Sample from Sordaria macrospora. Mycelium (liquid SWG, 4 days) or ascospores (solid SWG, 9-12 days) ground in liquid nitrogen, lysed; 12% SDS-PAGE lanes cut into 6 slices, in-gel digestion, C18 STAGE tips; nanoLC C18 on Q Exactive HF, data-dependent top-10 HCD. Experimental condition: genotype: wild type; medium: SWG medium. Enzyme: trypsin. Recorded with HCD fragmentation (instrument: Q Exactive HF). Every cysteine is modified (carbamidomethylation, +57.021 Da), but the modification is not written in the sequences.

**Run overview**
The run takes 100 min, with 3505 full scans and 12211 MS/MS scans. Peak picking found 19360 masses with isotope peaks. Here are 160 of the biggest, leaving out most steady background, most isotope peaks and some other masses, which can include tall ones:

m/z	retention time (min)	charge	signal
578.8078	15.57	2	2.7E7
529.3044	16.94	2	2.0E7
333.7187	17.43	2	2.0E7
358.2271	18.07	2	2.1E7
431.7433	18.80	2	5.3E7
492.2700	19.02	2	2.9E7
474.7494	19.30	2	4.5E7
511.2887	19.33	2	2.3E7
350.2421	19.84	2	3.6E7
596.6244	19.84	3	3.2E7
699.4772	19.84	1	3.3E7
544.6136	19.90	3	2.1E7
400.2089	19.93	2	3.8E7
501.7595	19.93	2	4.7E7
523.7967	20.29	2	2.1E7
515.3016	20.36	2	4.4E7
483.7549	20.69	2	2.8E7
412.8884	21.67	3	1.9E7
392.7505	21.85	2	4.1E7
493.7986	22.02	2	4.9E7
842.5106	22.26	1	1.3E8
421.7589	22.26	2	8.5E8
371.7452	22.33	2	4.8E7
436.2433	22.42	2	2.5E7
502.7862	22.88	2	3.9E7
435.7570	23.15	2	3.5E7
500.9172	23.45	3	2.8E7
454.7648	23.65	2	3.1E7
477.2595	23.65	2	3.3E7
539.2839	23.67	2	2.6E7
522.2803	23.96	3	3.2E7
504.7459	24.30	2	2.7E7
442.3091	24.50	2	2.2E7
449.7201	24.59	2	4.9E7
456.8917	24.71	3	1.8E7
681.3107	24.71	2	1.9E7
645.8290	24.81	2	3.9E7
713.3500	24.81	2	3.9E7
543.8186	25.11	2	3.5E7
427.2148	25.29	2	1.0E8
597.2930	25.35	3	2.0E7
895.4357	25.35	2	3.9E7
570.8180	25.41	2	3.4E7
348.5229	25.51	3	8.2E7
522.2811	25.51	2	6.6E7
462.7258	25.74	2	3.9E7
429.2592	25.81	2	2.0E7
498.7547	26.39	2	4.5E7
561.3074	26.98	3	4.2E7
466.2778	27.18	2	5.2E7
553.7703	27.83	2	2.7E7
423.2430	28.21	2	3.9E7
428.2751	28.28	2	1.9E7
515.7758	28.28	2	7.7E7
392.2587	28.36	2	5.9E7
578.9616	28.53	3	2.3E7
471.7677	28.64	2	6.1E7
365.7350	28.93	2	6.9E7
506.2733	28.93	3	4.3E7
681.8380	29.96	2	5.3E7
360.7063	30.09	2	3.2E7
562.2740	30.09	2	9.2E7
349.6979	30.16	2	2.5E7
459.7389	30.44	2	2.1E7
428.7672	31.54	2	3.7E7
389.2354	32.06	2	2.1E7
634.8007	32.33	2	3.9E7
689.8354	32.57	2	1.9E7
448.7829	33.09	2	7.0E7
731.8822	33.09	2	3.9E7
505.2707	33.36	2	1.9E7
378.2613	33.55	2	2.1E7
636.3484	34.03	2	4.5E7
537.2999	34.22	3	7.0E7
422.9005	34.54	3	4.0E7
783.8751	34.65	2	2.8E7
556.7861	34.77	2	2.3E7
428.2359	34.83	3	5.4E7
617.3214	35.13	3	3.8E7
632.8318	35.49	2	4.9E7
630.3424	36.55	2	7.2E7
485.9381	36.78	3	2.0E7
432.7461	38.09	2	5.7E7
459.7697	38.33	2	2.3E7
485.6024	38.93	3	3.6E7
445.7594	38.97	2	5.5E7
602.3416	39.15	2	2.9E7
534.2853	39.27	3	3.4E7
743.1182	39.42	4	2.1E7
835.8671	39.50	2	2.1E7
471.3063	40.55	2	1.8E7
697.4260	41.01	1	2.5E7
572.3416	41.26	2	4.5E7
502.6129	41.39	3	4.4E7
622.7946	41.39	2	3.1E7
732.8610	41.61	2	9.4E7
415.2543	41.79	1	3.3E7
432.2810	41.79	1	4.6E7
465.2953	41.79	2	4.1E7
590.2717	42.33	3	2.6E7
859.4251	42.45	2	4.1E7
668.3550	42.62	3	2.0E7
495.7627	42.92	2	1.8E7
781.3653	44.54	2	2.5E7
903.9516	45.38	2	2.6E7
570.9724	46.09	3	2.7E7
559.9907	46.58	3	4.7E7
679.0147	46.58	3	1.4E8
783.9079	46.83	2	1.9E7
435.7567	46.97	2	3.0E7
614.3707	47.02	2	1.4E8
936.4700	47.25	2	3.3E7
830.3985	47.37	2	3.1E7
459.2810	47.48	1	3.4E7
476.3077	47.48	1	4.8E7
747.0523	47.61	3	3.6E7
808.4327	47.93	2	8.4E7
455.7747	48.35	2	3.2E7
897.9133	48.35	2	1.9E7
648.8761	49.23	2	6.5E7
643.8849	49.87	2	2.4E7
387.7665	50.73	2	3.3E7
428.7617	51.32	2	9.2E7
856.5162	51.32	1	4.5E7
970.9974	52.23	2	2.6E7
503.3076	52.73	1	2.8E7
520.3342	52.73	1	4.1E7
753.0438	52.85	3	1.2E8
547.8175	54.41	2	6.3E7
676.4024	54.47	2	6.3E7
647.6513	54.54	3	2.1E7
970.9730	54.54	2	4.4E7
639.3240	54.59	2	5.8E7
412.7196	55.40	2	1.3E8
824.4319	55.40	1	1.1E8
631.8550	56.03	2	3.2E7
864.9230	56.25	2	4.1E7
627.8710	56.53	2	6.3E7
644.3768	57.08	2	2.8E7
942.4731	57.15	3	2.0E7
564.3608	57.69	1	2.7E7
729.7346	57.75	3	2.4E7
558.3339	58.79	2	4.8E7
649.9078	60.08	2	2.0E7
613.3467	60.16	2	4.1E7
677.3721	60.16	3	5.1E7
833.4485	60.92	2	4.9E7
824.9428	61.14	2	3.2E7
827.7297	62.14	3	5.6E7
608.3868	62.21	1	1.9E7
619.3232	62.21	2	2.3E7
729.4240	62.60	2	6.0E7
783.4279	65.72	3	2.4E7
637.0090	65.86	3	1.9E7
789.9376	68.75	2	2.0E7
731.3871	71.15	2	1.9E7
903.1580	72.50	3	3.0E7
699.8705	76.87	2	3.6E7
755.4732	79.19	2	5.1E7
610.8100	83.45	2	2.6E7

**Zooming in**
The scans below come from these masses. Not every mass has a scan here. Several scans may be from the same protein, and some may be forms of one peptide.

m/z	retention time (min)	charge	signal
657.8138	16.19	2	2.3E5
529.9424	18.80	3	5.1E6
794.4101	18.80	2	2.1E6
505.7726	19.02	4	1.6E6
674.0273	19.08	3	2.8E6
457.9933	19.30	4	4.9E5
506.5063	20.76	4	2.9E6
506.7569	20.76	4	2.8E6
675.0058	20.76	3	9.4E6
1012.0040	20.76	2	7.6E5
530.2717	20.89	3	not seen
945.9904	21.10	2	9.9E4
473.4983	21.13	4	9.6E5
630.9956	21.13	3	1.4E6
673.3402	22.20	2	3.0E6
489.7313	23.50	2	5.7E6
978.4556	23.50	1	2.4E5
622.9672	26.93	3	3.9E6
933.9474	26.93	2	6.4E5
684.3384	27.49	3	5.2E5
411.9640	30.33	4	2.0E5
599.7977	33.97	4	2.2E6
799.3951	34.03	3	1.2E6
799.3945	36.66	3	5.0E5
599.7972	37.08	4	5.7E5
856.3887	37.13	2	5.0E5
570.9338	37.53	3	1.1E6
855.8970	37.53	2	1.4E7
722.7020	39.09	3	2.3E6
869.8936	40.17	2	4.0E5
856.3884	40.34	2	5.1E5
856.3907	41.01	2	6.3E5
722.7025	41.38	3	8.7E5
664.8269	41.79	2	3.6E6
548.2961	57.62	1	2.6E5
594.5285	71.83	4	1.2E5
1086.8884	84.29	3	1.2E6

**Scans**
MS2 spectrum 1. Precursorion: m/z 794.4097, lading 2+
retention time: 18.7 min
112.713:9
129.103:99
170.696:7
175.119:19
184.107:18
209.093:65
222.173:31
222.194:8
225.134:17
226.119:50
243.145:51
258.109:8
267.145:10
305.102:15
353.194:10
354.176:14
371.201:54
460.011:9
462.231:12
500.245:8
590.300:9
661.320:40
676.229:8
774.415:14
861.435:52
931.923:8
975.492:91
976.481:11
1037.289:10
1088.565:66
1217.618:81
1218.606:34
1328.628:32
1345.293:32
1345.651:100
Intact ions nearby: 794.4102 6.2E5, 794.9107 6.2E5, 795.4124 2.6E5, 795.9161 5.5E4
Rank 1: NKQELNSLAQSAER 0.99
From: Uncharacterized protein (SMACR_09109, A0A8S8ZIB2)
Ion assignments: 1345.651 y(12) | 975.492 y(9) | 1217.618 y(11) | 1088.565 y(10) | 371.201 b(3) | 861.435 y(8) | 243.145 b(2) | 226.119 b(2)-NH3 | 661.320 y(6) | 1328.628 y(12)-NH3 | 175.119 y(1) | 225.134 b(2)-H2O | 774.415 y(7) | 354.176 b(3)-NH3 | 462.231 y(4) | 353.194 b(3)-H2O | 590.300 y(5) | 500.245 b(4) | 258.109 internal QE

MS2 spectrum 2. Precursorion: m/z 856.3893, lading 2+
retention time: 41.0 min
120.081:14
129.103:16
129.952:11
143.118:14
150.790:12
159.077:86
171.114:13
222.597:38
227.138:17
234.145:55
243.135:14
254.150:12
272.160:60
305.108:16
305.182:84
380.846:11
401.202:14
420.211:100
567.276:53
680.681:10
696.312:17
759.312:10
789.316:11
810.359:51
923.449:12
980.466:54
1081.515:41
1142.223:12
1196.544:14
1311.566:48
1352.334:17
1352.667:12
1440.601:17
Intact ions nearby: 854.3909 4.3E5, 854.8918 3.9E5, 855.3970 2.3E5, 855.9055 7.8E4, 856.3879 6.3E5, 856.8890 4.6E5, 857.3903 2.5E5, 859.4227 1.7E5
Rank 1: TGLEDDTGINEFN[Deamidated]ASK 0.99
From: Uncharacterized protein (SMACR_09109, A0A8S8ZIB2)
Ion assignments: 420.211 y(4) | 159.077 b(2) | 305.182 y(3) | 272.160 b(3) | 234.145 y(2) | 980.466 y(9) | 567.276 y(5) | 810.359 y(7) | 1311.566 y(12) | 1081.515 y(10) | 696.312 y(6) | 1440.601 y(13) | 129.103 y(1)-H2O | 401.202 b(4) | 120.081 immonium F | 243.135 internal LE | 1196.544 y(11) | 143.118 internal GL-CO | 171.114 internal GL | 254.150 b(3)-H2O | 923.449 y(8) | 789.316 b(8)

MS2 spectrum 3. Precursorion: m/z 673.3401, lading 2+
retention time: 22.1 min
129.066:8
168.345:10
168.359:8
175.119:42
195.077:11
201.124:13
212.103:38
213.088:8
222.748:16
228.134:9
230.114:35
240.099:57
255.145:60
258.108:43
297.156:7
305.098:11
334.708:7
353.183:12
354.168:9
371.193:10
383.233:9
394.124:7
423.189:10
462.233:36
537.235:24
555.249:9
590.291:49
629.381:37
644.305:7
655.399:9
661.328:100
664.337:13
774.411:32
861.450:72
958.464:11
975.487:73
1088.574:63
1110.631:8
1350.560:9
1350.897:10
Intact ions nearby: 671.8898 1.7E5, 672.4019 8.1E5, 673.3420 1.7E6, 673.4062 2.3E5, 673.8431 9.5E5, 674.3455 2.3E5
Compared with scan 1, the neutral mass is about 242.14 Da lighter. Shared peaks include scan 1's y(1), y(4), y(5), y(6), y(7), y(8), y(9) and y(10). Shifted by that mass: that scan's b(4) to 258.108 (b(2) here).
Rank 1: QELNSLAQSAER 0.99
From: Uncharacterized protein (SMACR_09109, A0A8S8ZIB2)
Ion assignments: 661.328 y(6) | 975.487 y(9) | 861.450 y(8) | 1088.574 y(10) | 240.099 b(2)-H2O | 590.291 y(5) | 258.108 b(2) | 175.119 y(1) | 462.233 y(4) | 230.114 a(2) | 774.411 y(7) | 664.337 precursor-H2O^2 | 201.124 internal SL | 353.183 b(3)-H2O | 958.464 y(9)-NH3 | 371.193 b(3) | 354.168 b(3)-NH3 | 228.134 internal LN | 644.305 y(6)-NH3

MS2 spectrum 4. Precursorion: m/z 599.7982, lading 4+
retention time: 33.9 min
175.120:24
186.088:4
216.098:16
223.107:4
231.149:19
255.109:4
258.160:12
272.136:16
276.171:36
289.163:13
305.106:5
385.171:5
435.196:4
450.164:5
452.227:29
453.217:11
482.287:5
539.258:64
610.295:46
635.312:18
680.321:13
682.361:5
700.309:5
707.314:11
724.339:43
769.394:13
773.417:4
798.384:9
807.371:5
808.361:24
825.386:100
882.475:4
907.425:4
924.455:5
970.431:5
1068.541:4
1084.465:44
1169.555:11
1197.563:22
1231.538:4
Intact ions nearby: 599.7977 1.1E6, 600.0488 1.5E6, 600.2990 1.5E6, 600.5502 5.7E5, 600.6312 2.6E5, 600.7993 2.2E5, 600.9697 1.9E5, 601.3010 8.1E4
Rank 1: KFPGTEIHYGDNLVTNASYNR 0.99
From: Uncharacterized protein (SMACR_09109, A0A8S8ZIB2)
Ion assignments: 825.386 y(7) | 539.258 y(4) | 610.295 y(5) | 724.339 y(6) | 276.171 b(2) | 452.227 y(3) | 808.361 y(7)-NH3 | 175.120 y(1) | 635.312 internal PGTEIH | 216.098 internal TN | 272.136 y(2)-NH3 | 680.321 b(12)^2 | 289.163 y(2) | 258.160 b(2)-H2O | 707.314 y(6)-NH3 | 924.455 y(8) | 807.371 y(7)-H2O | 450.164 internal YGDN | 385.171 internal PGTE | 186.088 internal NA | 907.425 y(8)-NH3 | 435.196 y(3)-NH3 | 773.417 b(7)
Looks chimeric with: EGANVLM[Oxidation]ADISAEAVHR (3+), giving 482.287 y(4) | 682.361 y(6) | 769.394 y(7) | 882.475 y(8) | 1068.541 y(10)

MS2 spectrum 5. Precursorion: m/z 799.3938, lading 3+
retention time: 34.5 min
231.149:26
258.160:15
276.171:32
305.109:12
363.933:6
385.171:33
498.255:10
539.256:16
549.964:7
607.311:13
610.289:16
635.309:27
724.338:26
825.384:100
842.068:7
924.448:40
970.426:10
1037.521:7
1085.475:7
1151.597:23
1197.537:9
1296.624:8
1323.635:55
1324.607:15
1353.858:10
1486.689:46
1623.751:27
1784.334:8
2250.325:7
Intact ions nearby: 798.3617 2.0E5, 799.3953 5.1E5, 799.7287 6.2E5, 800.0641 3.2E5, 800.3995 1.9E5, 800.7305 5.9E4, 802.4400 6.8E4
The same neutral mass as scan 4, in a different charge state. Shared peaks include that scan's b(2), y(4), y(5), y(6), y(7) and y(8).
Rank 1: KFPGTEIHYGDNLVTNASYNR 0.99
From: Uncharacterized protein (SMACR_09109, A0A8S8ZIB2)
Ion assignments: 825.384 y(7) | 1323.635 y(12) | 1486.689 y(13) | 924.448 y(8) | 385.171 internal PGTE | 276.171 b(2) | 635.309 internal PGTEIH | 1623.751 y(14) | 724.338 y(6) | 610.289 y(5) | 539.256 y(4) | 258.160 b(2)-H2O | 498.255 internal PGTEI

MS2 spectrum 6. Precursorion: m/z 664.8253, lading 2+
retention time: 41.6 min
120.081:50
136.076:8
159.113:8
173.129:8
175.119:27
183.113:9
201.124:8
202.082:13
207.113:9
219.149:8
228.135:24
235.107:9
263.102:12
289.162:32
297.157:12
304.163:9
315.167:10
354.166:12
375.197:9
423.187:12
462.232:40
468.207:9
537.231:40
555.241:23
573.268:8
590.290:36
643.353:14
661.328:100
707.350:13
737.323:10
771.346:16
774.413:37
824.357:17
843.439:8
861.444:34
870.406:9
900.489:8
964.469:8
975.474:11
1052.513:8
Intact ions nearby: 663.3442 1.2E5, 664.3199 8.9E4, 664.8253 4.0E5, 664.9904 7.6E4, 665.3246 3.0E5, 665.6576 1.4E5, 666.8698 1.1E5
Relative to scan 3, the neutral mass is about 17.03 Da lighter. The peaks in common include scan 3's y(1), y(4), y(5), y(6), y(7) and y(8). Moved by the same mass: scan 3's b(3) to 354.166.
Rank 1: [Gln->pyro-Glu]-QELNSLAQSAER 0.99
From: Uncharacterized protein (SMACR_09109, A0A8S8ZIB2)
Ion assignments: 661.328 y(6) | 462.232 y(4) | 537.231 b(5)-H2O | 774.413 y(7) | 590.290 y(5) | 861.444 y(8) | 175.119 y(1) | 228.135 internal LN | 555.241 b(5) | 202.082 internal NS | 354.166 b(3) | 297.157 internal LNS-H2O | 315.167 internal LNS | 183.113 internal SL-H2O | 375.197 y(3) | 304.163 y(2) | 468.207 b(4) | 173.129 internal SL-CO | 843.439 y(8)-H2O | 573.268 y(5)-NH3 | 201.124 internal SL

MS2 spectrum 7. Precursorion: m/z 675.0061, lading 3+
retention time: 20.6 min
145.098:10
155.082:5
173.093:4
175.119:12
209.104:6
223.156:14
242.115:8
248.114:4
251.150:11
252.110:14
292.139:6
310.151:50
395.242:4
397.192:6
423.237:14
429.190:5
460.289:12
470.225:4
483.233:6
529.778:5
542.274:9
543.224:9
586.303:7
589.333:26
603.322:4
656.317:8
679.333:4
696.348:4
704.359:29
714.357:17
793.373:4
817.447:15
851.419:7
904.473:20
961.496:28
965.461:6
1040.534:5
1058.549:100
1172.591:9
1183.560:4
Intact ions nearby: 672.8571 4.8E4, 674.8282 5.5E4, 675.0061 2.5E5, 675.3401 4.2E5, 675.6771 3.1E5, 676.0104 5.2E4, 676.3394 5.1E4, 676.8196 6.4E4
Rank 1: TAHIYQHNPGSIDESVVR 0.99
From: Uncharacterized protein (SMACR_09109, A0A8S8ZIB2)
Ion assignments: 1058.549 y(10) | 310.151 b(3) | 704.359 y(6) | 961.496 y(9) | 589.333 y(5) | 904.473 y(8) | 714.357 b(6) | 817.447 y(7) | 223.156 internal HI-CO | 252.110 internal HN | 423.237 b(4) | 460.289 y(4) | 175.119 y(1) | 251.150 internal HI | 145.098 a(2) | 542.274 internal HIYQ | 1172.591 y(11) | 242.115 internal PGS | 586.303 b(5) | 851.419 b(7) | 292.139 b(3)-H2O | 965.461 b(8) | 209.104 internal AH | 483.233 b(8)^2 | 529.778 y(10)^2 | 1040.534 y(10)-H2O | 429.190 internal YQH | 155.082 b(2)-H2O | 696.348 b(6)-H2O | 173.093 b(2) | 470.225 internal PGSID | 395.242 a(4)

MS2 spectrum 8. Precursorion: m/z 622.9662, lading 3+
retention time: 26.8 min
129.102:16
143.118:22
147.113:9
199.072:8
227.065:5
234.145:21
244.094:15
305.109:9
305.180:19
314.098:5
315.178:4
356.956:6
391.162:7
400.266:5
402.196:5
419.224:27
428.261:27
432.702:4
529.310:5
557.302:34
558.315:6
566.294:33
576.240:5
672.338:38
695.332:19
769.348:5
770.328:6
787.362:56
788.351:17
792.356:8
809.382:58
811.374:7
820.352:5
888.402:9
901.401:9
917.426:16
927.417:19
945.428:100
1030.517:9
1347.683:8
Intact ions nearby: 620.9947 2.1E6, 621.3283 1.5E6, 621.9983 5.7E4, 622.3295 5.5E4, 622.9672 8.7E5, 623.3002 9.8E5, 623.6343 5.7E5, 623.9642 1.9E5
Rank 1: RTGLEDDTGINEFNASK 0.99
From: Uncharacterized protein (SMACR_09109, A0A8S8ZIB2)
Ion assignments: 945.428 b(9) | 809.382 y(7) | 787.362 b(7) | 672.338 b(6) | 557.302 b(5) | 566.294 y(5) | 428.261 b(4) | 419.224 y(4) | 234.145 y(2) | 695.332 y(6) | 927.417 b(9)-H2O | 305.180 y(3) | 129.102 y(1)-H2O | 244.094 internal NE | 147.113 y(1) | 888.402 b(8) | 792.356 y(7)-NH3 | 391.162 internal NEF | 770.328 b(7)-NH3 | 529.310 a(5) | 400.266 a(4) | 402.196 y(4)-NH3 | 769.348 b(7)-H2O | 315.178 b(3)

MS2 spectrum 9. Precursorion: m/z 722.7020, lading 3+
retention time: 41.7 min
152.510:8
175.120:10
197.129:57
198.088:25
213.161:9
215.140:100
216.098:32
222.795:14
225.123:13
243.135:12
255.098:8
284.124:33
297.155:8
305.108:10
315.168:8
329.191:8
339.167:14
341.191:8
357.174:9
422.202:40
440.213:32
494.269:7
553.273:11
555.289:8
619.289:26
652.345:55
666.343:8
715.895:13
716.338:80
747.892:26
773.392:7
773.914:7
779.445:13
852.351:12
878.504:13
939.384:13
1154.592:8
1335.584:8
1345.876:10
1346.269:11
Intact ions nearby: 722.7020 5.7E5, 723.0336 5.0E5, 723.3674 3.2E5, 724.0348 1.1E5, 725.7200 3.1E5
Rank 1: ELNTVDPSRPDLLPPEM[Oxidation]AR 0.90
From: Uncharacterized protein (SMACR_09109, A0A8S8ZIB2)
Ion assignments: 215.140 a(2) | 716.338 y(6) | 652.345 y(6)-CH4SO | 440.213 b(4)-H2O | 216.098 internal NT | 619.289 y(5) | 747.892 y(13)^2 | 198.088 internal NT-H2O | 339.167 b(3)-H2O | 715.895 y(13)-CH4SO^2 | 225.123 b(2)-H2O | 243.135 b(2) | 553.273 internal PSRPD | 175.120 y(1) | 357.174 b(3) | 315.168 internal NTV | 297.155 internal NTV-H2O | 1154.592 y(10) | 341.191 internal PSR | 555.289 b(10)^2

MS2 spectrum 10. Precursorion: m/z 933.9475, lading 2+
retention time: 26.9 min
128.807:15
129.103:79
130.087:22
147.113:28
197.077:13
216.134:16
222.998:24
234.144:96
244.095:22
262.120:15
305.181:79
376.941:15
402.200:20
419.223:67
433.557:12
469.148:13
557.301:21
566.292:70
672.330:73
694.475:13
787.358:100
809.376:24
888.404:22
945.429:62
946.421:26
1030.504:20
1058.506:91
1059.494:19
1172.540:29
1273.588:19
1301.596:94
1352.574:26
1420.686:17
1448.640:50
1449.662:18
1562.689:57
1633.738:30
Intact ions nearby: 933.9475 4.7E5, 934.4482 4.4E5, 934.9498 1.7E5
The same neutral mass as scan 8, at another charge and at about the same time. Recurring here: scan 8's b(8), b(9), y(1), y(2), y(3), y(4), y(5) and y(7).
Rank 1: RTGLEDDTGINEFNASK 0.99
From: Uncharacterized protein (SMACR_09109, A0A8S8ZIB2)
Ion assignments: 787.358 b(7) | 234.144 y(2) | 1301.596 b(12) | 1058.506 b(10) | 129.103 y(1)-H2O | 305.181 y(3) | 672.330 b(6) | 566.292 y(5) | 419.223 y(4) | 945.429 b(9) | 1562.689 b(14) | 1633.738 b(15) | 1172.540 b(11) | 147.113 y(1) | 809.376 y(7) | 888.404 b(8) | 130.087 y(1)-NH3 | 557.301 b(5) | 402.200 y(4)-NH3 | 216.134 y(2)-H2O | 262.120 internal FN

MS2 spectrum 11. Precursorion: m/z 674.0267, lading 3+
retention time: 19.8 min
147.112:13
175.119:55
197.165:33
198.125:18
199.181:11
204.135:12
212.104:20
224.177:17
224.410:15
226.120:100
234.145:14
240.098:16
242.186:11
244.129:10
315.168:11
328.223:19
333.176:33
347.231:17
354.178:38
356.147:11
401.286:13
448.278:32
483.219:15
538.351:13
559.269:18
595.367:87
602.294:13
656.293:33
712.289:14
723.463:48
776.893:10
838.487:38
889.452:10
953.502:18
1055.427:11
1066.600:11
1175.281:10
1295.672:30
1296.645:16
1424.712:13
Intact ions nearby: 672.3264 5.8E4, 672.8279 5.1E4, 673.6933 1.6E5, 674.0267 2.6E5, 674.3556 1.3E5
Rank 1: KIPQQEGGDLDDKGHLLR at M+1 0.99
From: Uncharacterized protein (SMACR_09109, A0A8S8ZIB2)
Ion assignments: 226.120 internal PQ | 595.367 b(5) | 175.119 y(1) | 723.463 y(6) | 354.178 internal PQQ | 838.487 y(7) | 1295.672 y(12) | 953.502 y(8) | 198.125 internal PQ-CO | 224.177 b(2)-H2O | 483.219 internal PQQE | 401.286 y(3) | 1424.712 b(13) | 538.351 y(4) | 1066.600 y(9) | 242.186 b(2) | 244.129 internal DK | 889.452 y(16)^2 | 776.893 y(14)^2

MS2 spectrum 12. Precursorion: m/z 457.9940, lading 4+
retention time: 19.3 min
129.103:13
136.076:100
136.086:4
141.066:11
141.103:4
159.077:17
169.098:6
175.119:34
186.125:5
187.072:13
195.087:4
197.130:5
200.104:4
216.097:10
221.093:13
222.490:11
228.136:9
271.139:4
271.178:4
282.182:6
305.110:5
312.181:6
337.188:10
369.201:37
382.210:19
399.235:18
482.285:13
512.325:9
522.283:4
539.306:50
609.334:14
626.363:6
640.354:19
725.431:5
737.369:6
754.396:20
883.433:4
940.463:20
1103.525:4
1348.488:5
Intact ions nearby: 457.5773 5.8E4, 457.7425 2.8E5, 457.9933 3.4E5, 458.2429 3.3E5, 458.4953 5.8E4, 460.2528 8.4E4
Rank 1: KAAQLNVYGENTGLGHR at M+1 0.99
From: Uncharacterized protein (SMACR_09109, A0A8S8ZIB2)
Ion assignments: 136.076 immonium Y | 539.306 y(5) | 369.201 y(3) | 175.119 y(1) | 940.463 y(9) | 754.396 y(7) | 382.210 b(4)-NH3 | 640.354 y(6) | 399.235 b(4) | 159.077 internal TG | 609.334 b(6)-NH3 | 221.093 internal YG | 482.285 y(4) | 187.072 internal GE | 141.066 internal TG-H2O | 216.097 internal NT | 512.325 b(5) | 228.136 internal LN | 312.181 y(2) | 626.363 b(6) | 737.369 y(7)-NH3 | 725.431 b(7) | 522.283 y(5)-NH3 | 200.104 internal AQ | 271.178 b(3) | 1103.525 y(10) | 195.087 internal GH | 271.139 internal AAQ | 883.433 y(8)

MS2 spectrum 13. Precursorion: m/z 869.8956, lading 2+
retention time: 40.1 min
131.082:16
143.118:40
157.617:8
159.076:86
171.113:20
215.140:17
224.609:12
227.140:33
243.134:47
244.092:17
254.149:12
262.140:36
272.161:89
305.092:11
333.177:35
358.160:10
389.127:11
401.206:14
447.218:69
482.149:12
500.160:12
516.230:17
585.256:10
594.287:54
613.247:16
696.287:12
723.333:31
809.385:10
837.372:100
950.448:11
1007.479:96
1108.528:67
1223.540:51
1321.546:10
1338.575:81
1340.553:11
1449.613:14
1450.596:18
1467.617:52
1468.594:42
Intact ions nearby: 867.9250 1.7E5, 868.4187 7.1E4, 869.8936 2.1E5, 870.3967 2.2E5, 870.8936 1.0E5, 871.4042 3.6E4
Compared with scan 2, the neutral mass is about 27.01 Da heavier. The peaks in common include scan 2's b(2), b(3) and b(4). Shifted by that mass: scan 2's y(4) to 447.218, y(5) to 594.287, y(6) to 723.333, y(7) to 837.372, y(8) to 950.448.
Rank 1: TGLEDDTGINEFNAS[Formyl]K 0.90
From: Uncharacterized protein (SMACR_09109, A0A8S8ZIB2)
Ion assignments: 837.372 y(7) | 1007.479 y(9) | 272.161 b(3) | 159.076 b(2) | 1338.575 y(12) | 447.218 y(4) | 1108.528 y(10) | 594.287 y(5) | 1467.617 y(13) | 1223.540 y(11) | 243.134 internal LE | 143.118 internal GL-CO | 262.140 y(2) | 333.177 y(3) | 723.333 y(6) | 171.113 internal GL | 1450.596 y(13)-NH3 | 215.140 internal LE-CO | 516.230 b(5) | 244.092 internal NE | 131.082 a(2) | 613.247 b(6)-H2O | 1449.613 y(13)-H2O | 401.206 b(4) | 254.149 b(3)-H2O | 950.448 y(8) | 389.127 internal DDTG | 1321.546 y(12)-NH3 | 358.160 internal LED

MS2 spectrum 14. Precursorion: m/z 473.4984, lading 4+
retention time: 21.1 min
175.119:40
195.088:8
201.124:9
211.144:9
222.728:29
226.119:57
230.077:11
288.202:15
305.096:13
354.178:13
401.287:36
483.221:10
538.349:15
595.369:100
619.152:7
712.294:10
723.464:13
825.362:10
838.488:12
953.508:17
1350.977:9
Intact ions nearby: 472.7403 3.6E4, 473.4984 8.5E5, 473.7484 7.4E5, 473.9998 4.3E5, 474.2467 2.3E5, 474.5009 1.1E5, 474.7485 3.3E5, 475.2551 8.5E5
Rank 1: IPQQEGGDLDDKGHLLR 0.99
From: Uncharacterized protein (SMACR_09109, A0A8S8ZIB2)
Ion assignments: 595.369 y(5) | 226.119 internal PQ | 175.119 y(1) | 401.287 y(3) | 953.508 y(8) | 538.349 y(4) | 288.202 y(2) | 723.464 y(6) | 354.178 internal PQQ | 838.488 y(7) | 230.077 internal GGD | 483.221 internal PQQE | 211.144 b(2) | 195.088 internal GH

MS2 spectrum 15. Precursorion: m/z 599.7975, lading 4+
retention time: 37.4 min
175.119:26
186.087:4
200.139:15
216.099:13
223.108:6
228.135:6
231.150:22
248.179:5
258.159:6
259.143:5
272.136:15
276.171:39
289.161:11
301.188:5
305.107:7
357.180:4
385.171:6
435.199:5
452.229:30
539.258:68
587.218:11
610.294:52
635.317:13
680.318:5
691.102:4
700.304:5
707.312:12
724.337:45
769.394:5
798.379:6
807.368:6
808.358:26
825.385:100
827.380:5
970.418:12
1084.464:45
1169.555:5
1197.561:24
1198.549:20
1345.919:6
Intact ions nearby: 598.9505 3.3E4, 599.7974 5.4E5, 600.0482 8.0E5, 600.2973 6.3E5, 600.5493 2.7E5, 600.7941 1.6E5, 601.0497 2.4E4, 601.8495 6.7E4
Same neutral mass as scan 5, at another charge, but 3 min later. The peaks in common include scan 5's b(2), y(4), y(5), y(6) and y(7).
Rank 1: KFPGTEIHYGDNLVTNASYNR 0.90
From: Uncharacterized protein (SMACR_09109, A0A8S8ZIB2)
Ion assignments: 825.385 y(7) | 539.258 y(4) | 610.294 y(5) | 724.337 y(6) | 276.171 b(2) | 452.229 y(3) | 808.358 y(7)-NH3 | 175.119 y(1) | 272.136 y(2)-NH3 | 200.139 internal NL-CO | 635.317 internal PGTEIH | 216.099 internal TN | 707.312 y(6)-NH3 | 289.161 y(2) | 258.159 b(2)-H2O | 807.368 y(7)-H2O | 228.135 internal NL | 385.171 internal PGTE | 435.199 y(3)-NH3 | 680.318 b(12)^2 | 259.143 b(2)-NH3 | 248.179 a(2) | 186.087 internal NA

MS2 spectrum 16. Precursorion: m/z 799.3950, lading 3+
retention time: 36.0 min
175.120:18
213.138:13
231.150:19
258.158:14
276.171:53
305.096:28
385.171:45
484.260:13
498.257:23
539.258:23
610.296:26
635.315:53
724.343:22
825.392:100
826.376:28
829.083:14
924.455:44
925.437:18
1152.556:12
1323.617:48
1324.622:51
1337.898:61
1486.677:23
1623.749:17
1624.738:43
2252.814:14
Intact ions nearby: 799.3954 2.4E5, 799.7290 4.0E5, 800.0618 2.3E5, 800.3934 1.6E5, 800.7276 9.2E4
Same neutral mass as scan 4, at another charge, but 2 min later. Shared peaks include that scan's b(2), y(1), y(4), y(5), y(6), y(7) and y(8).
Rank 1: KFPGTEIHYGDNLVTNASYNR 0.99
From: Uncharacterized protein (SMACR_09109, A0A8S8ZIB2)
Ion assignments: 825.392 y(7) | 635.315 internal PGTEIH | 276.171 b(2) | 1324.622 y(12) 13C | 1323.617 y(12) | 385.171 internal PGTE | 924.455 y(8) | 610.296 y(5) | 498.257 internal PGTEI | 1486.677 y(13) | 539.258 y(4) | 724.343 y(6) | 175.120 y(1) | 1623.749 y(14) | 258.158 b(2)-H2O

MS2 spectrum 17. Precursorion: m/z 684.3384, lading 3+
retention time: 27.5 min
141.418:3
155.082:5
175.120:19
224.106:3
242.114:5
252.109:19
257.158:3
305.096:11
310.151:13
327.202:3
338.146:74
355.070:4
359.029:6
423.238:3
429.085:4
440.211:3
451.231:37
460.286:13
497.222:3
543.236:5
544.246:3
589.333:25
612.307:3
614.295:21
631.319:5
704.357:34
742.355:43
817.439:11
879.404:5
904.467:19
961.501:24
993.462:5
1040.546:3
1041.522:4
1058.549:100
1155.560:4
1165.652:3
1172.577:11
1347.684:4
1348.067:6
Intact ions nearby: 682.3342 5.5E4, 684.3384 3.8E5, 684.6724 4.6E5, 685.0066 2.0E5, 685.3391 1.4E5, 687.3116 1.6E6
Compared with scan 7, the neutral mass is about 28.00 Da heavier. Shared peaks include scan 7's y(4), y(5), y(6), y(7), y(8), y(9), y(10) and y(11). Moved by the same mass: that scan's b(3) to 338.146, b(4) to 451.231, b(5) to 614.295, b(6) to 742.355, b(7) to 879.404.
Rank 1: [Formyl]-TAHIYQHNPGSIDESVVR 0.90
From: Uncharacterized protein (SMACR_09109, A0A8S8ZIB2)
Ion assignments: 1058.549 y(10) | 338.146 b(3) | 742.355 b(6) | 451.231 b(4) | 704.357 y(6) | 589.333 y(5) | 961.501 y(9) | 614.295 b(5) | 175.120 y(1) | 252.109 internal HN | 904.467 y(8) | 460.286 y(4) | 310.151 a(3) | 817.439 y(7) | 1172.577 y(11) | 543.236 internal YQHN | 879.404 b(7) | 155.082 internal PG | 242.114 internal PGS | 993.462 b(8) | 1041.522 y(10)-NH3 | 1155.560 y(11)-NH3 | 497.222 b(8)^2 | 257.158 y(2)-NH3 | 440.211 b(7)^2 | 423.238 a(4) | 1040.546 y(10)-H2O

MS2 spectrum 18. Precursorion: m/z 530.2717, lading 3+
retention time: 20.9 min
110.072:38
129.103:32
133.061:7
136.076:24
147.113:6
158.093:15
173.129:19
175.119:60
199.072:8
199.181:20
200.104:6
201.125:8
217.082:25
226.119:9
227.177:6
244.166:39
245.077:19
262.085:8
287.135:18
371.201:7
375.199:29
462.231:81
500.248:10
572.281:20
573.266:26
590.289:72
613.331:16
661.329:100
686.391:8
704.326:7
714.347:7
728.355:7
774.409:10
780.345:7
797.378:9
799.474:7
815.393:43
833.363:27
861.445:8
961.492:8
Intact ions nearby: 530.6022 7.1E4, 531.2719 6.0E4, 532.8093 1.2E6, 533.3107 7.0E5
Relative to scan 1, this peptide measures about 0.99 Da heavier. Recurring here: that scan's b(3), b(4), y(1), y(4), y(5), y(6), y(7) and y(8).
Rank 1: NKQELN[Deamidated]SLAQSAER 0.98
From: Uncharacterized protein (SMACR_09109, A0A8S8ZIB2)
Ion assignments: 661.329 y(6) | 462.231 y(4) | 590.289 y(5) | 175.119 y(1) | 815.393 b(7) | 375.199 y(3) | 573.266 y(5)-NH3 | 572.281 y(5)-H2O | 173.129 internal SL-CO | 287.135 y(2)-NH3 | 613.331 b(5) | 158.093 y(1)-NH3 | 500.248 b(4) | 774.409 y(7) | 226.119 b(2)-NH3 | 797.378 b(7)-H2O | 861.445 y(8) | 201.125 internal SL | 371.201 b(3) | 728.355 b(6) | 200.104 internal AQ

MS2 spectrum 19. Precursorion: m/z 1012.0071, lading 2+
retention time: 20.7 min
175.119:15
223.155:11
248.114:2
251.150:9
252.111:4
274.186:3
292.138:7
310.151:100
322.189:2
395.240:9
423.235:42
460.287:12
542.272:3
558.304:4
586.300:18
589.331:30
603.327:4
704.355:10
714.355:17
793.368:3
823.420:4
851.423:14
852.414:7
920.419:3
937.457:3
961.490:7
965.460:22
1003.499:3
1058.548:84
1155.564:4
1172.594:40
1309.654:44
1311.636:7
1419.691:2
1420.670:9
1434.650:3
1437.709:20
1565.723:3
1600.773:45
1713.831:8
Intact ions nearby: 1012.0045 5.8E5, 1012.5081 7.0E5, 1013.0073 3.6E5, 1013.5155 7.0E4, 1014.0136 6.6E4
The same neutral mass as scan 7, at another charge and at about the same time. The peaks in common include that scan's b(8), y(1), y(4), y(5), y(6), y(9), y(10) and y(11).
Rank 1: TAHIYQHNPGSIDESVVR 0.99
From: Uncharacterized protein (SMACR_09109, A0A8S8ZIB2)
Ion assignments: 310.151 b(3) | 1058.548 y(10) | 1600.773 y(14) | 1309.654 y(12) | 423.235 b(4) | 1172.594 y(11) | 589.331 y(5) | 965.460 b(8) | 1437.709 y(13) | 586.300 b(5) | 714.355 b(6) | 175.119 y(1) | 851.423 b(7) | 460.287 y(4) | 223.155 internal HI-CO | 704.355 y(6) | 251.150 internal HI | 1420.670 y(13)-NH3 | 395.240 a(4) | 961.490 y(9) | 292.138 b(3)-H2O | 558.304 a(5) | 1155.564 y(11)-NH3 | 823.420 a(7) | 252.111 internal HN | 274.186 y(2) | 1003.499 precursor-NH3^2 | 542.272 internal HIYQ | 1419.691 y(13)-H2O | 322.189 internal AHI

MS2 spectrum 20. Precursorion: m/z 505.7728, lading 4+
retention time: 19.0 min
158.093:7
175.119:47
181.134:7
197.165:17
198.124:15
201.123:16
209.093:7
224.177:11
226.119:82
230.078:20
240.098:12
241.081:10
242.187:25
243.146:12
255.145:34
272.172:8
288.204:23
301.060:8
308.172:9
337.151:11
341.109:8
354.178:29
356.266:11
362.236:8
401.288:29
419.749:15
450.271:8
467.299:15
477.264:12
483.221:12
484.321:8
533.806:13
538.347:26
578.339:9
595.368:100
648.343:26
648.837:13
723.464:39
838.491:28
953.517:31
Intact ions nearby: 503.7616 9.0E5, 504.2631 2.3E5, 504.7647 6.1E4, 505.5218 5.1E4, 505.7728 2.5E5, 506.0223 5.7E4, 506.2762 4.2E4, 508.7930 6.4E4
Rank 1: KIPQQEGGDLDDKGHLLR at M+1 0.99
From: Uncharacterized protein (SMACR_09109, A0A8S8ZIB2)
Ion assignments: 595.368 y(5) | 226.119 internal PQ | 175.119 y(1) | 723.464 y(6) | 953.517 y(8) | 354.178 internal PQQ | 401.288 y(3) | 838.491 y(7) | 538.347 y(4) | 648.343 y(12)^2 | 242.187 b(2) | 288.204 y(2) | 230.078 internal GGD | 419.749 y(7)^2 | 467.299 b(4) | 198.124 internal PQ-CO | 533.806 y(9)^2 | 483.221 internal PQQE | 477.264 y(8)^2 | 224.177 b(2)-H2O | 308.172 internal GHL | 362.236 y(6)^2 | 450.271 b(4)-NH3 | 158.093 y(1)-NH3

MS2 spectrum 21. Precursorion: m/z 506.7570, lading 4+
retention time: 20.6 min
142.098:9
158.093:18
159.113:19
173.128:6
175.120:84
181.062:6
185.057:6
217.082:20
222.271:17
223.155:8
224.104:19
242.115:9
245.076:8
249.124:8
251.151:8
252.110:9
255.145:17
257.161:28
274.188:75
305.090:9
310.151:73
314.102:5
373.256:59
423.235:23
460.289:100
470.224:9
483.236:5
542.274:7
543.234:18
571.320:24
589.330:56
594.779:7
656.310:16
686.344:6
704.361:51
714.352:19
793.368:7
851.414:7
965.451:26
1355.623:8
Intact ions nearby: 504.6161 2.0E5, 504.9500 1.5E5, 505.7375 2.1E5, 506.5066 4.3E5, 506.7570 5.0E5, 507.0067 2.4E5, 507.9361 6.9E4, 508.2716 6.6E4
Rank 1: TAHIYQHNPGSIDESVVR at M+1 0.99
From: Uncharacterized protein (SMACR_09109, A0A8S8ZIB2)
Ion assignments: 460.289 y(4) | 175.120 y(1) | 274.188 y(2) | 310.151 b(3) | 373.256 y(3) | 589.330 y(5) | 704.361 y(6) | 257.161 y(2)-NH3 | 965.451 b(8) | 571.320 y(5)-H2O | 423.235 b(4) | 217.082 internal ES | 224.104 internal PGS-H2O | 714.352 b(6) | 158.093 y(1)-NH3 | 543.234 internal YQHN | 470.224 internal PGSID | 252.110 internal HN | 242.115 internal PGS | 251.151 internal HI | 245.076 internal DE | 223.155 internal HI-CO | 594.779 b(11)-H2O^2 | 542.274 internal HIYQ | 851.414 b(7) | 686.344 y(6)-H2O | 483.236 b(8)^2

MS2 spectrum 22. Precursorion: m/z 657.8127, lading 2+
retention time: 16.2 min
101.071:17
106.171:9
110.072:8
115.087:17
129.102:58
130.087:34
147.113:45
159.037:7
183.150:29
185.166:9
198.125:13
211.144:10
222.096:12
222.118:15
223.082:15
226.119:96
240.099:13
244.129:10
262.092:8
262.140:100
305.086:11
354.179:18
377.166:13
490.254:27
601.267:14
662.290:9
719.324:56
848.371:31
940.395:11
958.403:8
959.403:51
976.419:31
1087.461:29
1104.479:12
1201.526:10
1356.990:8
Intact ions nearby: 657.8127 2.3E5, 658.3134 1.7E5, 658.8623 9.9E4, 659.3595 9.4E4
Against scan 14, the neutral mass is about 576.35 Da lighter. Recurring here: that scan's b(2). Moved by the same mass: scan 14's y(6) to 147.113 (y(1) here), y(7) to 262.140 (y(2) here).
Rank 1: IPQQEGGDLDDK 0.99
From: Uncharacterized protein (SMACR_09109, A0A8S8ZIB2)
Ion assignments: 262.140 y(2) | 226.119 internal PQ | 129.102 y(1)-H2O | 719.324 y(7) | 959.403 y(9)-NH3 | 147.113 y(1) | 130.087 y(1)-NH3 | 848.371 y(8) | 976.419 y(9) | 1087.461 y(10)-NH3 | 183.150 a(2) | 490.254 y(4) | 354.179 internal PQQ | 101.071 immonium Q | 601.267 y(11)^2 | 377.166 y(3) | 198.125 internal PQ-CO | 1104.479 y(10) | 211.144 b(2) | 1201.526 y(11) | 244.129 y(2)-H2O | 662.290 y(6) | 958.403 y(9)-H2O

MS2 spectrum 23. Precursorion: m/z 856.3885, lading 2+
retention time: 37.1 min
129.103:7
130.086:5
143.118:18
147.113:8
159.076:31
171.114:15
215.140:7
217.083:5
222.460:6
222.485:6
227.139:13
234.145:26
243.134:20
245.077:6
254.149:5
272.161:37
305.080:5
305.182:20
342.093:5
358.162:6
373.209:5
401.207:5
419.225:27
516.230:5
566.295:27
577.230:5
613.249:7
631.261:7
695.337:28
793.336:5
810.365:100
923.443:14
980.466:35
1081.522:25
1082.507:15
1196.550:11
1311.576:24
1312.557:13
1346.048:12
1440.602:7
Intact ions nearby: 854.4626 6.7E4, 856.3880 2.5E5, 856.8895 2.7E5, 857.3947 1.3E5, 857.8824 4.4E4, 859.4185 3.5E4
The same precursor as scan 2, but 4 min earlier. A modification may sit on another residue here, which would move the fragments between the two sites. The peaks in common include scan 2's y(3), y(7), y(8), y(9), y(10), y(11), y(12) and y(13).
Rank 1: TGLEDDTGIN[Deamidated]EFNASK 0.99
From: Uncharacterized protein (SMACR_09109, A0A8S8ZIB2)
Ion assignments: 810.365 y(7) | 272.161 b(3) | 980.466 y(9) | 159.076 b(2) | 695.337 y(6) | 419.225 y(4) | 566.295 y(5) | 234.145 y(2) | 1081.522 y(10) | 1311.576 y(12) | 305.182 y(3) | 243.134 internal LE | 143.118 internal GL-CO | 171.114 internal GL | 923.443 y(8) | 1196.550 y(11) | 147.113 y(1) | 215.140 internal LE-CO | 613.249 b(6)-H2O | 1440.602 y(13) | 129.103 y(1)-H2O | 631.261 b(6) | 358.162 internal LED | 245.077 internal ED | 516.230 b(5) | 793.336 y(7)-NH3 | 217.083 internal DT | 401.207 b(4) | 373.209 a(4) | 254.149 b(3)-H2O | 130.086 y(1)-NH3

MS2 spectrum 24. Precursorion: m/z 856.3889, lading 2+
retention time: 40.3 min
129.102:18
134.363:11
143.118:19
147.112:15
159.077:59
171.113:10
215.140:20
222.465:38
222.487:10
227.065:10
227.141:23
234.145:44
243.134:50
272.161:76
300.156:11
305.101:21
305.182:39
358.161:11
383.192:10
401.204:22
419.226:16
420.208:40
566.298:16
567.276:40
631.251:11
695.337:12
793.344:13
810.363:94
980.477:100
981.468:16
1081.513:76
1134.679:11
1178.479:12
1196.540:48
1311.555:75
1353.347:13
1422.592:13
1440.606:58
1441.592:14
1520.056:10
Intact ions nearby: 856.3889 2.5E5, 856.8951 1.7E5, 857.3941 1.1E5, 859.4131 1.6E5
The same precursor as scan 2. A modification may sit on another residue here, which would move the fragments between the two sites. The peaks in common include that scan's y(2), y(3), y(7), y(9), y(10), y(11), y(12) and y(13).
Rank 1: TGLEDDTGIN[Deamidated]EFNASK 0.80; else TGLEDDTGINEFN[Deamidated]ASK 0.15
Positional isomers that this scan does not fully resolve.
From: Uncharacterized protein (SMACR_09109, A0A8S8ZIB2)
Ion assignments (first sequence): 980.477 y(9) | 810.363 y(7) | 1081.513 y(10) | 272.161 b(3) | 1311.555 y(12) | 159.077 b(2) | 1440.606 y(13) | 243.134 internal LE | 1196.540 y(11) | 234.145 y(2) | 305.182 y(3) | 401.204 b(4) | 215.140 internal LE-CO | 143.118 internal GL-CO | 129.102 y(1)-H2O | 419.226 y(4) | 566.298 y(5) | 147.112 y(1) | 793.344 y(7)-NH3 | 1422.592 y(13)-H2O | 695.337 y(6) | 358.161 internal LED | 631.251 b(6) | 300.156 internal GLE | 383.192 b(4)-H2O | 171.113 internal GL

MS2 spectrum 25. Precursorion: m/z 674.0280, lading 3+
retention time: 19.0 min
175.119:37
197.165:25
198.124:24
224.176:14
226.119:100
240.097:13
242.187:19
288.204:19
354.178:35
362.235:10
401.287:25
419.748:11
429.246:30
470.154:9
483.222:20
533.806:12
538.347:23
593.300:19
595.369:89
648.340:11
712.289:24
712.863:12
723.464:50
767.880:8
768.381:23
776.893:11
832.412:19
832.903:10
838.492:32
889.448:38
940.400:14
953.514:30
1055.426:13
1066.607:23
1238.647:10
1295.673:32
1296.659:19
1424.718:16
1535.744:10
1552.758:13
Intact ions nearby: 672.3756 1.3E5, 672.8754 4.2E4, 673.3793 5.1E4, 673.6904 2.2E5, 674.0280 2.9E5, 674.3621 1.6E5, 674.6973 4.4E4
Rank 1: KIPQQEGGDLDDKGHLLR at M+1 0.99
From: Uncharacterized protein (SMACR_09109, A0A8S8ZIB2)
Ion assignments: 226.119 internal PQ | 595.369 y(5) | 723.464 y(6) | 889.448 y(16)^2 | 175.119 y(1) | 354.178 internal PQQ | 1295.673 y(12) | 838.492 y(7) | 953.514 y(8) | 401.287 y(3) | 198.124 internal PQ-CO | 538.347 y(4) | 768.381 y(14)-NH3^2 | 1066.607 y(9) | 483.222 internal PQQE | 242.187 b(2) | 593.300 y(16)^3 | 832.412 y(15)-NH3^2 | 288.204 y(2) | 1424.718 b(13) | 224.176 b(2)-H2O | 1552.758 y(14) | 712.863 b(13)^2 | 533.806 y(9)^2 | 776.893 y(14)^2 | 648.340 y(12)^2 | 419.748 y(7)^2 | 1535.744 y(14)-NH3 | 1238.647 y(11) | 362.235 y(6)^2 | 767.880 y(14)-H2O^2

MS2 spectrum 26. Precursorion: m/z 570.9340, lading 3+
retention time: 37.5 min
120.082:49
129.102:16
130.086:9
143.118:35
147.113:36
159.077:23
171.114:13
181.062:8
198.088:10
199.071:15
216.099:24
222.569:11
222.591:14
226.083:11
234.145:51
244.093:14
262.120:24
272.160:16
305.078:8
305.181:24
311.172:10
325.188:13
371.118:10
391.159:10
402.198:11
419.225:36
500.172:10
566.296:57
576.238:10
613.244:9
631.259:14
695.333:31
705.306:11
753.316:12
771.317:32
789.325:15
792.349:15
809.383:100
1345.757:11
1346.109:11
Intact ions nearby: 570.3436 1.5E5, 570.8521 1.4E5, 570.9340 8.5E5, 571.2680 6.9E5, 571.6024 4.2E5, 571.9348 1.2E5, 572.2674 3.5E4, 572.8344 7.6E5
Relative to scan 23, this peptide measures about 0.98 Da lighter. Recurring here: scan 23's b(3), b(6), y(1), y(2), y(3), y(4), y(5) and y(6). Moved by the same mass: scan 23's y(7) to 809.383.
Rank 1: TGLEDDTGINEFNASK 0.99
From: Uncharacterized protein (SMACR_09109, A0A8S8ZIB2)
Ion assignments: 809.383 y(7) | 566.296 y(5) | 234.145 y(2) | 120.082 immonium F | 147.113 y(1) | 419.225 y(4) | 143.118 internal GL-CO | 771.317 b(8)-H2O | 695.333 y(6) | 216.099 internal NE-CO | 262.120 internal FN | 305.181 y(3) | 159.077 b(2) | 272.160 b(3) | 129.102 y(1)-H2O | 789.325 b(8) | 792.349 y(7)-NH3 | 631.259 b(6) | 244.093 internal NE | 171.114 internal GL | 226.083 internal NE-H2O | 402.198 y(4)-NH3 | 391.159 internal NEF | 613.244 b(6)-H2O | 130.086 y(1)-NH3

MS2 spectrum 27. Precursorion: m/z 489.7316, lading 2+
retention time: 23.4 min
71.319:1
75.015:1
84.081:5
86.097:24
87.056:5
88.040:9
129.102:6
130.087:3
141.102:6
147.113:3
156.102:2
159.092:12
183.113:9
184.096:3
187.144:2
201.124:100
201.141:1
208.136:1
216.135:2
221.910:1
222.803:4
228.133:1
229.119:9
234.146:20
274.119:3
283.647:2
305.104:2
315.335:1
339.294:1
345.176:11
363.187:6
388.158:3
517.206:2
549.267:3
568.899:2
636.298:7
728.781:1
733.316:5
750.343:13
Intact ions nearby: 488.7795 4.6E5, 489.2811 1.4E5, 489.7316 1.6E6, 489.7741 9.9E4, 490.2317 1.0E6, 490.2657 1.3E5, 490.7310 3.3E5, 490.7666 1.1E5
Rank 1: DLNSWESK 0.99
From: Uncharacterized protein (SMACR_09109, A0A8S8ZIB2)
Ion assignments: 201.124 a(2) | 86.097 immonium L/I | 234.146 y(2) | 750.343 y(6) | 159.092 immonium W | 345.176 y(3)-H2O | 88.040 a(1) | 229.119 b(2) | 636.298 y(5) | 129.102 y(1)-H2O | 363.187 y(3) | 733.316 y(6)-NH3 | 87.056 immonium N | 84.081 immonium K-NH3 | 130.087 y(1)-NH3 | 549.267 y(4) | 274.119 internal SW | 147.113 y(1) | 216.135 y(2)-H2O | 517.206 internal NSWE | 228.133 internal LN

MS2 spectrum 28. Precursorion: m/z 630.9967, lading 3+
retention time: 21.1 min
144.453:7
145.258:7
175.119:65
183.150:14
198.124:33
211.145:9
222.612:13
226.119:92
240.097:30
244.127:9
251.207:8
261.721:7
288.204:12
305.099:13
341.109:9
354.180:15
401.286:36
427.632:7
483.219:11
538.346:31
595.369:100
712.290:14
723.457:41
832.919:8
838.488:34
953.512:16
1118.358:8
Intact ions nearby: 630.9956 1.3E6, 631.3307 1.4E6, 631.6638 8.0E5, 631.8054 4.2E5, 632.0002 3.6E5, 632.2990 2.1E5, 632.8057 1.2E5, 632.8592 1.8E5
The same neutral mass as scan 14, at another charge and at about the same time. Recurring here: that scan's y(1), y(2), y(3), y(4), y(5), y(6), y(7) and y(8).
Rank 1: IPQQEGGDLDDKGHLLR 0.99
From: Uncharacterized protein (SMACR_09109, A0A8S8ZIB2)
Ion assignments: 595.369 y(5) | 226.119 internal PQ | 175.119 y(1) | 723.457 y(6) | 401.286 y(3) | 838.488 y(7) | 198.124 internal PQ-CO | 538.346 y(4) | 953.512 y(8) | 354.180 internal PQQ | 183.150 a(2) | 288.204 y(2) | 483.219 internal PQQE | 211.145 b(2)

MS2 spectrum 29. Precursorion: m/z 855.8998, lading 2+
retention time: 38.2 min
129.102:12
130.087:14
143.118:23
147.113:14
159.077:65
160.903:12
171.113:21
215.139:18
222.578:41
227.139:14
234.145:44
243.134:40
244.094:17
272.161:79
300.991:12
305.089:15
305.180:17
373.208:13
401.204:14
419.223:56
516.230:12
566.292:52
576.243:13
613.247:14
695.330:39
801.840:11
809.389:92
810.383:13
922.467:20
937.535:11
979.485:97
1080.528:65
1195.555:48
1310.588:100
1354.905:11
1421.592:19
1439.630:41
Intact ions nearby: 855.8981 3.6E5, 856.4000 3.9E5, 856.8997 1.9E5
Same neutral mass as scan 26, at another charge. Recurring here: that scan's b(2), b(3), y(1), y(2), y(3), y(4), y(5) and y(6).
Rank 1: TGLEDDTGINEFNASK 0.99
From: Uncharacterized protein (SMACR_09109, A0A8S8ZIB2)
Ion assignments: 1310.588 y(12) | 979.485 y(9) | 272.161 b(3) | 159.077 b(2) | 1080.528 y(10) | 419.223 y(4) | 566.292 y(5) | 1195.555 y(11) | 234.145 y(2) | 1439.630 y(13) | 243.134 internal LE | 695.330 y(6) | 143.118 internal GL-CO | 171.113 internal GL | 922.467 y(8) | 215.139 internal LE-CO | 244.094 internal NE | 305.180 y(3) | 130.087 y(1)-NH3 | 613.247 b(6)-H2O | 147.113 y(1) | 401.204 b(4) | 373.208 a(4) | 129.102 y(1)-H2O | 516.230 b(5)

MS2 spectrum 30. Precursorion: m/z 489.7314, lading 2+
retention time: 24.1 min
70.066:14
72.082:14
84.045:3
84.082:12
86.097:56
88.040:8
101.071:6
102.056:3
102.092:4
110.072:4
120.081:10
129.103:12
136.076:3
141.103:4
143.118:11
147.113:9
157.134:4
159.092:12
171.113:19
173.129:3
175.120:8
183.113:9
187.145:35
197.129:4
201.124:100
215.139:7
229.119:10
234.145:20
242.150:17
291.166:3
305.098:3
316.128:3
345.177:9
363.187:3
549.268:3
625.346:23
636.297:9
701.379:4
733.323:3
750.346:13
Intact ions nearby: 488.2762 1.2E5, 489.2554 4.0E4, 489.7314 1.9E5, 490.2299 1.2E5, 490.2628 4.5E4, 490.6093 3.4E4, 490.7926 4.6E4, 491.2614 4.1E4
Same precursor as scan 27. Shared peaks include that scan's b(2), y(1), y(2), y(3), y(4), y(5) and y(6).
Rank 1: DLNSWESK 0.99
From: Uncharacterized protein (SMACR_09109, A0A8S8ZIB2)
Ion assignments: 201.124 a(2) | 86.097 immonium L/I | 234.145 y(2) | 750.346 y(6) | 129.103 y(1)-H2O | 159.092 immonium W | 84.082 immonium K-NH3 | 229.119 b(2) | 345.177 y(3)-H2O | 636.297 y(5) | 147.113 y(1) | 88.040 a(1) | 102.056 immonium E | 84.045 immonium E-H2O | 733.323 y(6)-NH3 | 549.268 y(4) | 316.128 internal WE | 363.187 y(3)

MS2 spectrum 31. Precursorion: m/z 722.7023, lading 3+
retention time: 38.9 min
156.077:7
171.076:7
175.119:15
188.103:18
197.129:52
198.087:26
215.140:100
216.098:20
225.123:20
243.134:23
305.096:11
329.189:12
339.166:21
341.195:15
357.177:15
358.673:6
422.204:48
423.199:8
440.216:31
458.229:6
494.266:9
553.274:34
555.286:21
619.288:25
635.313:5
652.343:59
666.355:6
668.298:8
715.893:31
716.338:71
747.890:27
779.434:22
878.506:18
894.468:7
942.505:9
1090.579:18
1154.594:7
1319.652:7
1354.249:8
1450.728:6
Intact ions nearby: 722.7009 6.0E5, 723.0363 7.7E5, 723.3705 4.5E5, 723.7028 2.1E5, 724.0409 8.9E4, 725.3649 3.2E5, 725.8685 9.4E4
Same precursor as scan 9, but 3 min earlier. Shared peaks include scan 9's b(2), b(3), b(10)^2, y(1), y(5), y(6), y(10) and y(13)^2.
Rank 1: ELNTVDPSRPDLLPPEM[Oxidation]AR 0.99
From: Uncharacterized protein (SMACR_09109, A0A8S8ZIB2)
Ion assignments: 215.140 a(2) | 716.338 y(6) | 652.343 y(6)-CH4SO | 553.274 internal PSRPD | 440.216 b(4)-H2O | 715.893 y(13)-CH4SO^2 | 747.890 y(13)^2 | 198.087 internal NT-H2O | 619.288 y(5) | 243.134 b(2) | 339.166 b(3)-H2O | 555.286 b(10)^2 | 216.098 internal NT | 225.123 b(2)-H2O | 878.506 y(8)-CH4SO | 188.103 internal NT-CO | 175.119 y(1) | 357.177 b(3) | 341.195 internal PSR | 942.505 y(8) | 1319.652 b(12)-H2O | 1154.594 y(10) | 458.229 b(4) | 666.355 internal PSRPDL | 358.673 y(6)^2

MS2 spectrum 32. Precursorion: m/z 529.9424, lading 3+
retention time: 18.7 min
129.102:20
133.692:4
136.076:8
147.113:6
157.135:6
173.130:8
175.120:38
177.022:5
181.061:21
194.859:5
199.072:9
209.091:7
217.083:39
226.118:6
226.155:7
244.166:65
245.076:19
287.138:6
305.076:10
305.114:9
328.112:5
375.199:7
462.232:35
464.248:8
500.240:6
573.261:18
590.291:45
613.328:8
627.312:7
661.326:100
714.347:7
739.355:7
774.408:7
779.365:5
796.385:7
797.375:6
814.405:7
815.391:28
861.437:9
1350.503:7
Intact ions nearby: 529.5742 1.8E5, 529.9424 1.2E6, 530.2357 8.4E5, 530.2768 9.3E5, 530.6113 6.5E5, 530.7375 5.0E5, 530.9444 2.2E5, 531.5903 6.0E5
Same neutral mass as scan 1, at another charge and at about the same time. Shared peaks include scan 1's b(4), y(1), y(4), y(5), y(6), y(7) and y(8).
Rank 1: NKQELNSLAQSAER 0.98
From: Uncharacterized protein (SMACR_09109, A0A8S8ZIB2)
Ion assignments: 661.326 y(6) | 590.291 y(5) | 175.120 y(1) | 462.232 y(4) | 573.261 y(5)-NH3 | 861.437 y(8) | 613.328 b(5) | 464.248 b(8)^2 | 375.199 y(3) | 796.385 b(7)-H2O | 774.408 y(7) | 814.405 b(7) | 797.375 b(7)-NH3 | 287.138 y(2)-NH3 | 226.118 b(2)-NH3 | 500.240 b(4)

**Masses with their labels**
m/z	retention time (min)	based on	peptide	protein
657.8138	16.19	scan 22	IPQQEGGDLDDK	Uncharacterized protein (A0A8S8ZIB2)
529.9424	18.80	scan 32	NKQELNSLAQSAER	Uncharacterized protein (A0A8S8ZIB2)
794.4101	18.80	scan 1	NKQELNSLAQSAER	Uncharacterized protein (A0A8S8ZIB2)
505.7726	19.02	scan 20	KIPQQEGGDLDDKGHLLR at M+1	Uncharacterized protein (A0A8S8ZIB2)
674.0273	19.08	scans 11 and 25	KIPQQEGGDLDDKGHLLR at M+1	Uncharacterized protein (A0A8S8ZIB2)
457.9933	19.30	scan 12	KAAQLNVYGENTGLGHR at M+1	Uncharacterized protein (A0A8S8ZIB2)
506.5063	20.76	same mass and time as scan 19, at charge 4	TAHIYQHNPGSIDESVVR	Uncharacterized protein (A0A8S8ZIB2)
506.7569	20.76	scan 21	TAHIYQHNPGSIDESVVR at M+1	Uncharacterized protein (A0A8S8ZIB2)
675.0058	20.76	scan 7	TAHIYQHNPGSIDESVVR	Uncharacterized protein (A0A8S8ZIB2)
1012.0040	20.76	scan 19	TAHIYQHNPGSIDESVVR	Uncharacterized protein (A0A8S8ZIB2)
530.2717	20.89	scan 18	NKQELN[Deamidated]SLAQSAER	Uncharacterized protein (A0A8S8ZIB2)
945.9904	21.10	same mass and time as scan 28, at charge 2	IPQQEGGDLDDKGHLLR	Uncharacterized protein (A0A8S8ZIB2)
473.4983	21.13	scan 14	IPQQEGGDLDDKGHLLR	Uncharacterized protein (A0A8S8ZIB2)
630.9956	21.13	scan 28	IPQQEGGDLDDKGHLLR	Uncharacterized protein (A0A8S8ZIB2)
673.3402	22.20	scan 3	QELNSLAQSAER	Uncharacterized protein (A0A8S8ZIB2)
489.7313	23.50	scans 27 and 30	DLNSWESK	Uncharacterized protein (A0A8S8ZIB2)
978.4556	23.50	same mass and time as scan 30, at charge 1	DLNSWESK	Uncharacterized protein (A0A8S8ZIB2)
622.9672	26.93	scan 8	RTGLEDDTGINEFNASK	Uncharacterized protein (A0A8S8ZIB2)
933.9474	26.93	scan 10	RTGLEDDTGINEFNASK	Uncharacterized protein (A0A8S8ZIB2)
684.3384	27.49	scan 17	[Formyl]-TAHIYQHNPGSIDESVVR	Uncharacterized protein (A0A8S8ZIB2)
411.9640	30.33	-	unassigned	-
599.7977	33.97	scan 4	KFPGTEIHYGDNLVTNASYNR	Uncharacterized protein (A0A8S8ZIB2)
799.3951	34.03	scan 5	KFPGTEIHYGDNLVTNASYNR	Uncharacterized protein (A0A8S8ZIB2)
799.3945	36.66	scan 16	KFPGTEIHYGDNLVTNASYNR	Uncharacterized protein (A0A8S8ZIB2)
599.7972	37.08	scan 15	KFPGTEIHYGDNLVTNASYNR	Uncharacterized protein (A0A8S8ZIB2)
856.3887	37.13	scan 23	TGLEDDTGIN[Deamidated]EFNASK	Uncharacterized protein (A0A8S8ZIB2)
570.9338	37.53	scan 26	TGLEDDTGINEFNASK	Uncharacterized protein (A0A8S8ZIB2)
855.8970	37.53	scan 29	TGLEDDTGINEFNASK	Uncharacterized protein (A0A8S8ZIB2)
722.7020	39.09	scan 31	ELNTVDPSRPDLLPPEM[Oxidation]AR	Uncharacterized protein (A0A8S8ZIB2)
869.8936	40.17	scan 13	TGLEDDTGINEFNAS[Formyl]K	Uncharacterized protein (A0A8S8ZIB2)
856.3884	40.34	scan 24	TGLEDDTGIN[Deamidated]EFNASK (site uncertain)	Uncharacterized protein (A0A8S8ZIB2)
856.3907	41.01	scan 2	TGLEDDTGINEFN[Deamidated]ASK	Uncharacterized protein (A0A8S8ZIB2)
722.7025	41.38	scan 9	ELNTVDPSRPDLLPPEM[Oxidation]AR	Uncharacterized protein (A0A8S8ZIB2)
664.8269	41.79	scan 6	[Gln->pyro-Glu]-QELNSLAQSAER	Uncharacterized protein (A0A8S8ZIB2)
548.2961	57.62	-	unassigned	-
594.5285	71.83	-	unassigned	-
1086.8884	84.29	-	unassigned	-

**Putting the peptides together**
- Scans 1, 2, 3, 4, 5, 6, 7, 8, 9, 10, 11, 12, 13, 14, 15, 16, 17, 18, 19, 20, 21, 22, 23, 24, 25, 26, 27, 28, 29, 30, 31 and 32: 12 peptides of Uncharacterized protein (SMACR_09109, A0A8S8ZIB2). These scans cover residues 7-28, 33-88, 102-119, 127-145 and 169-185 of its 232 residues.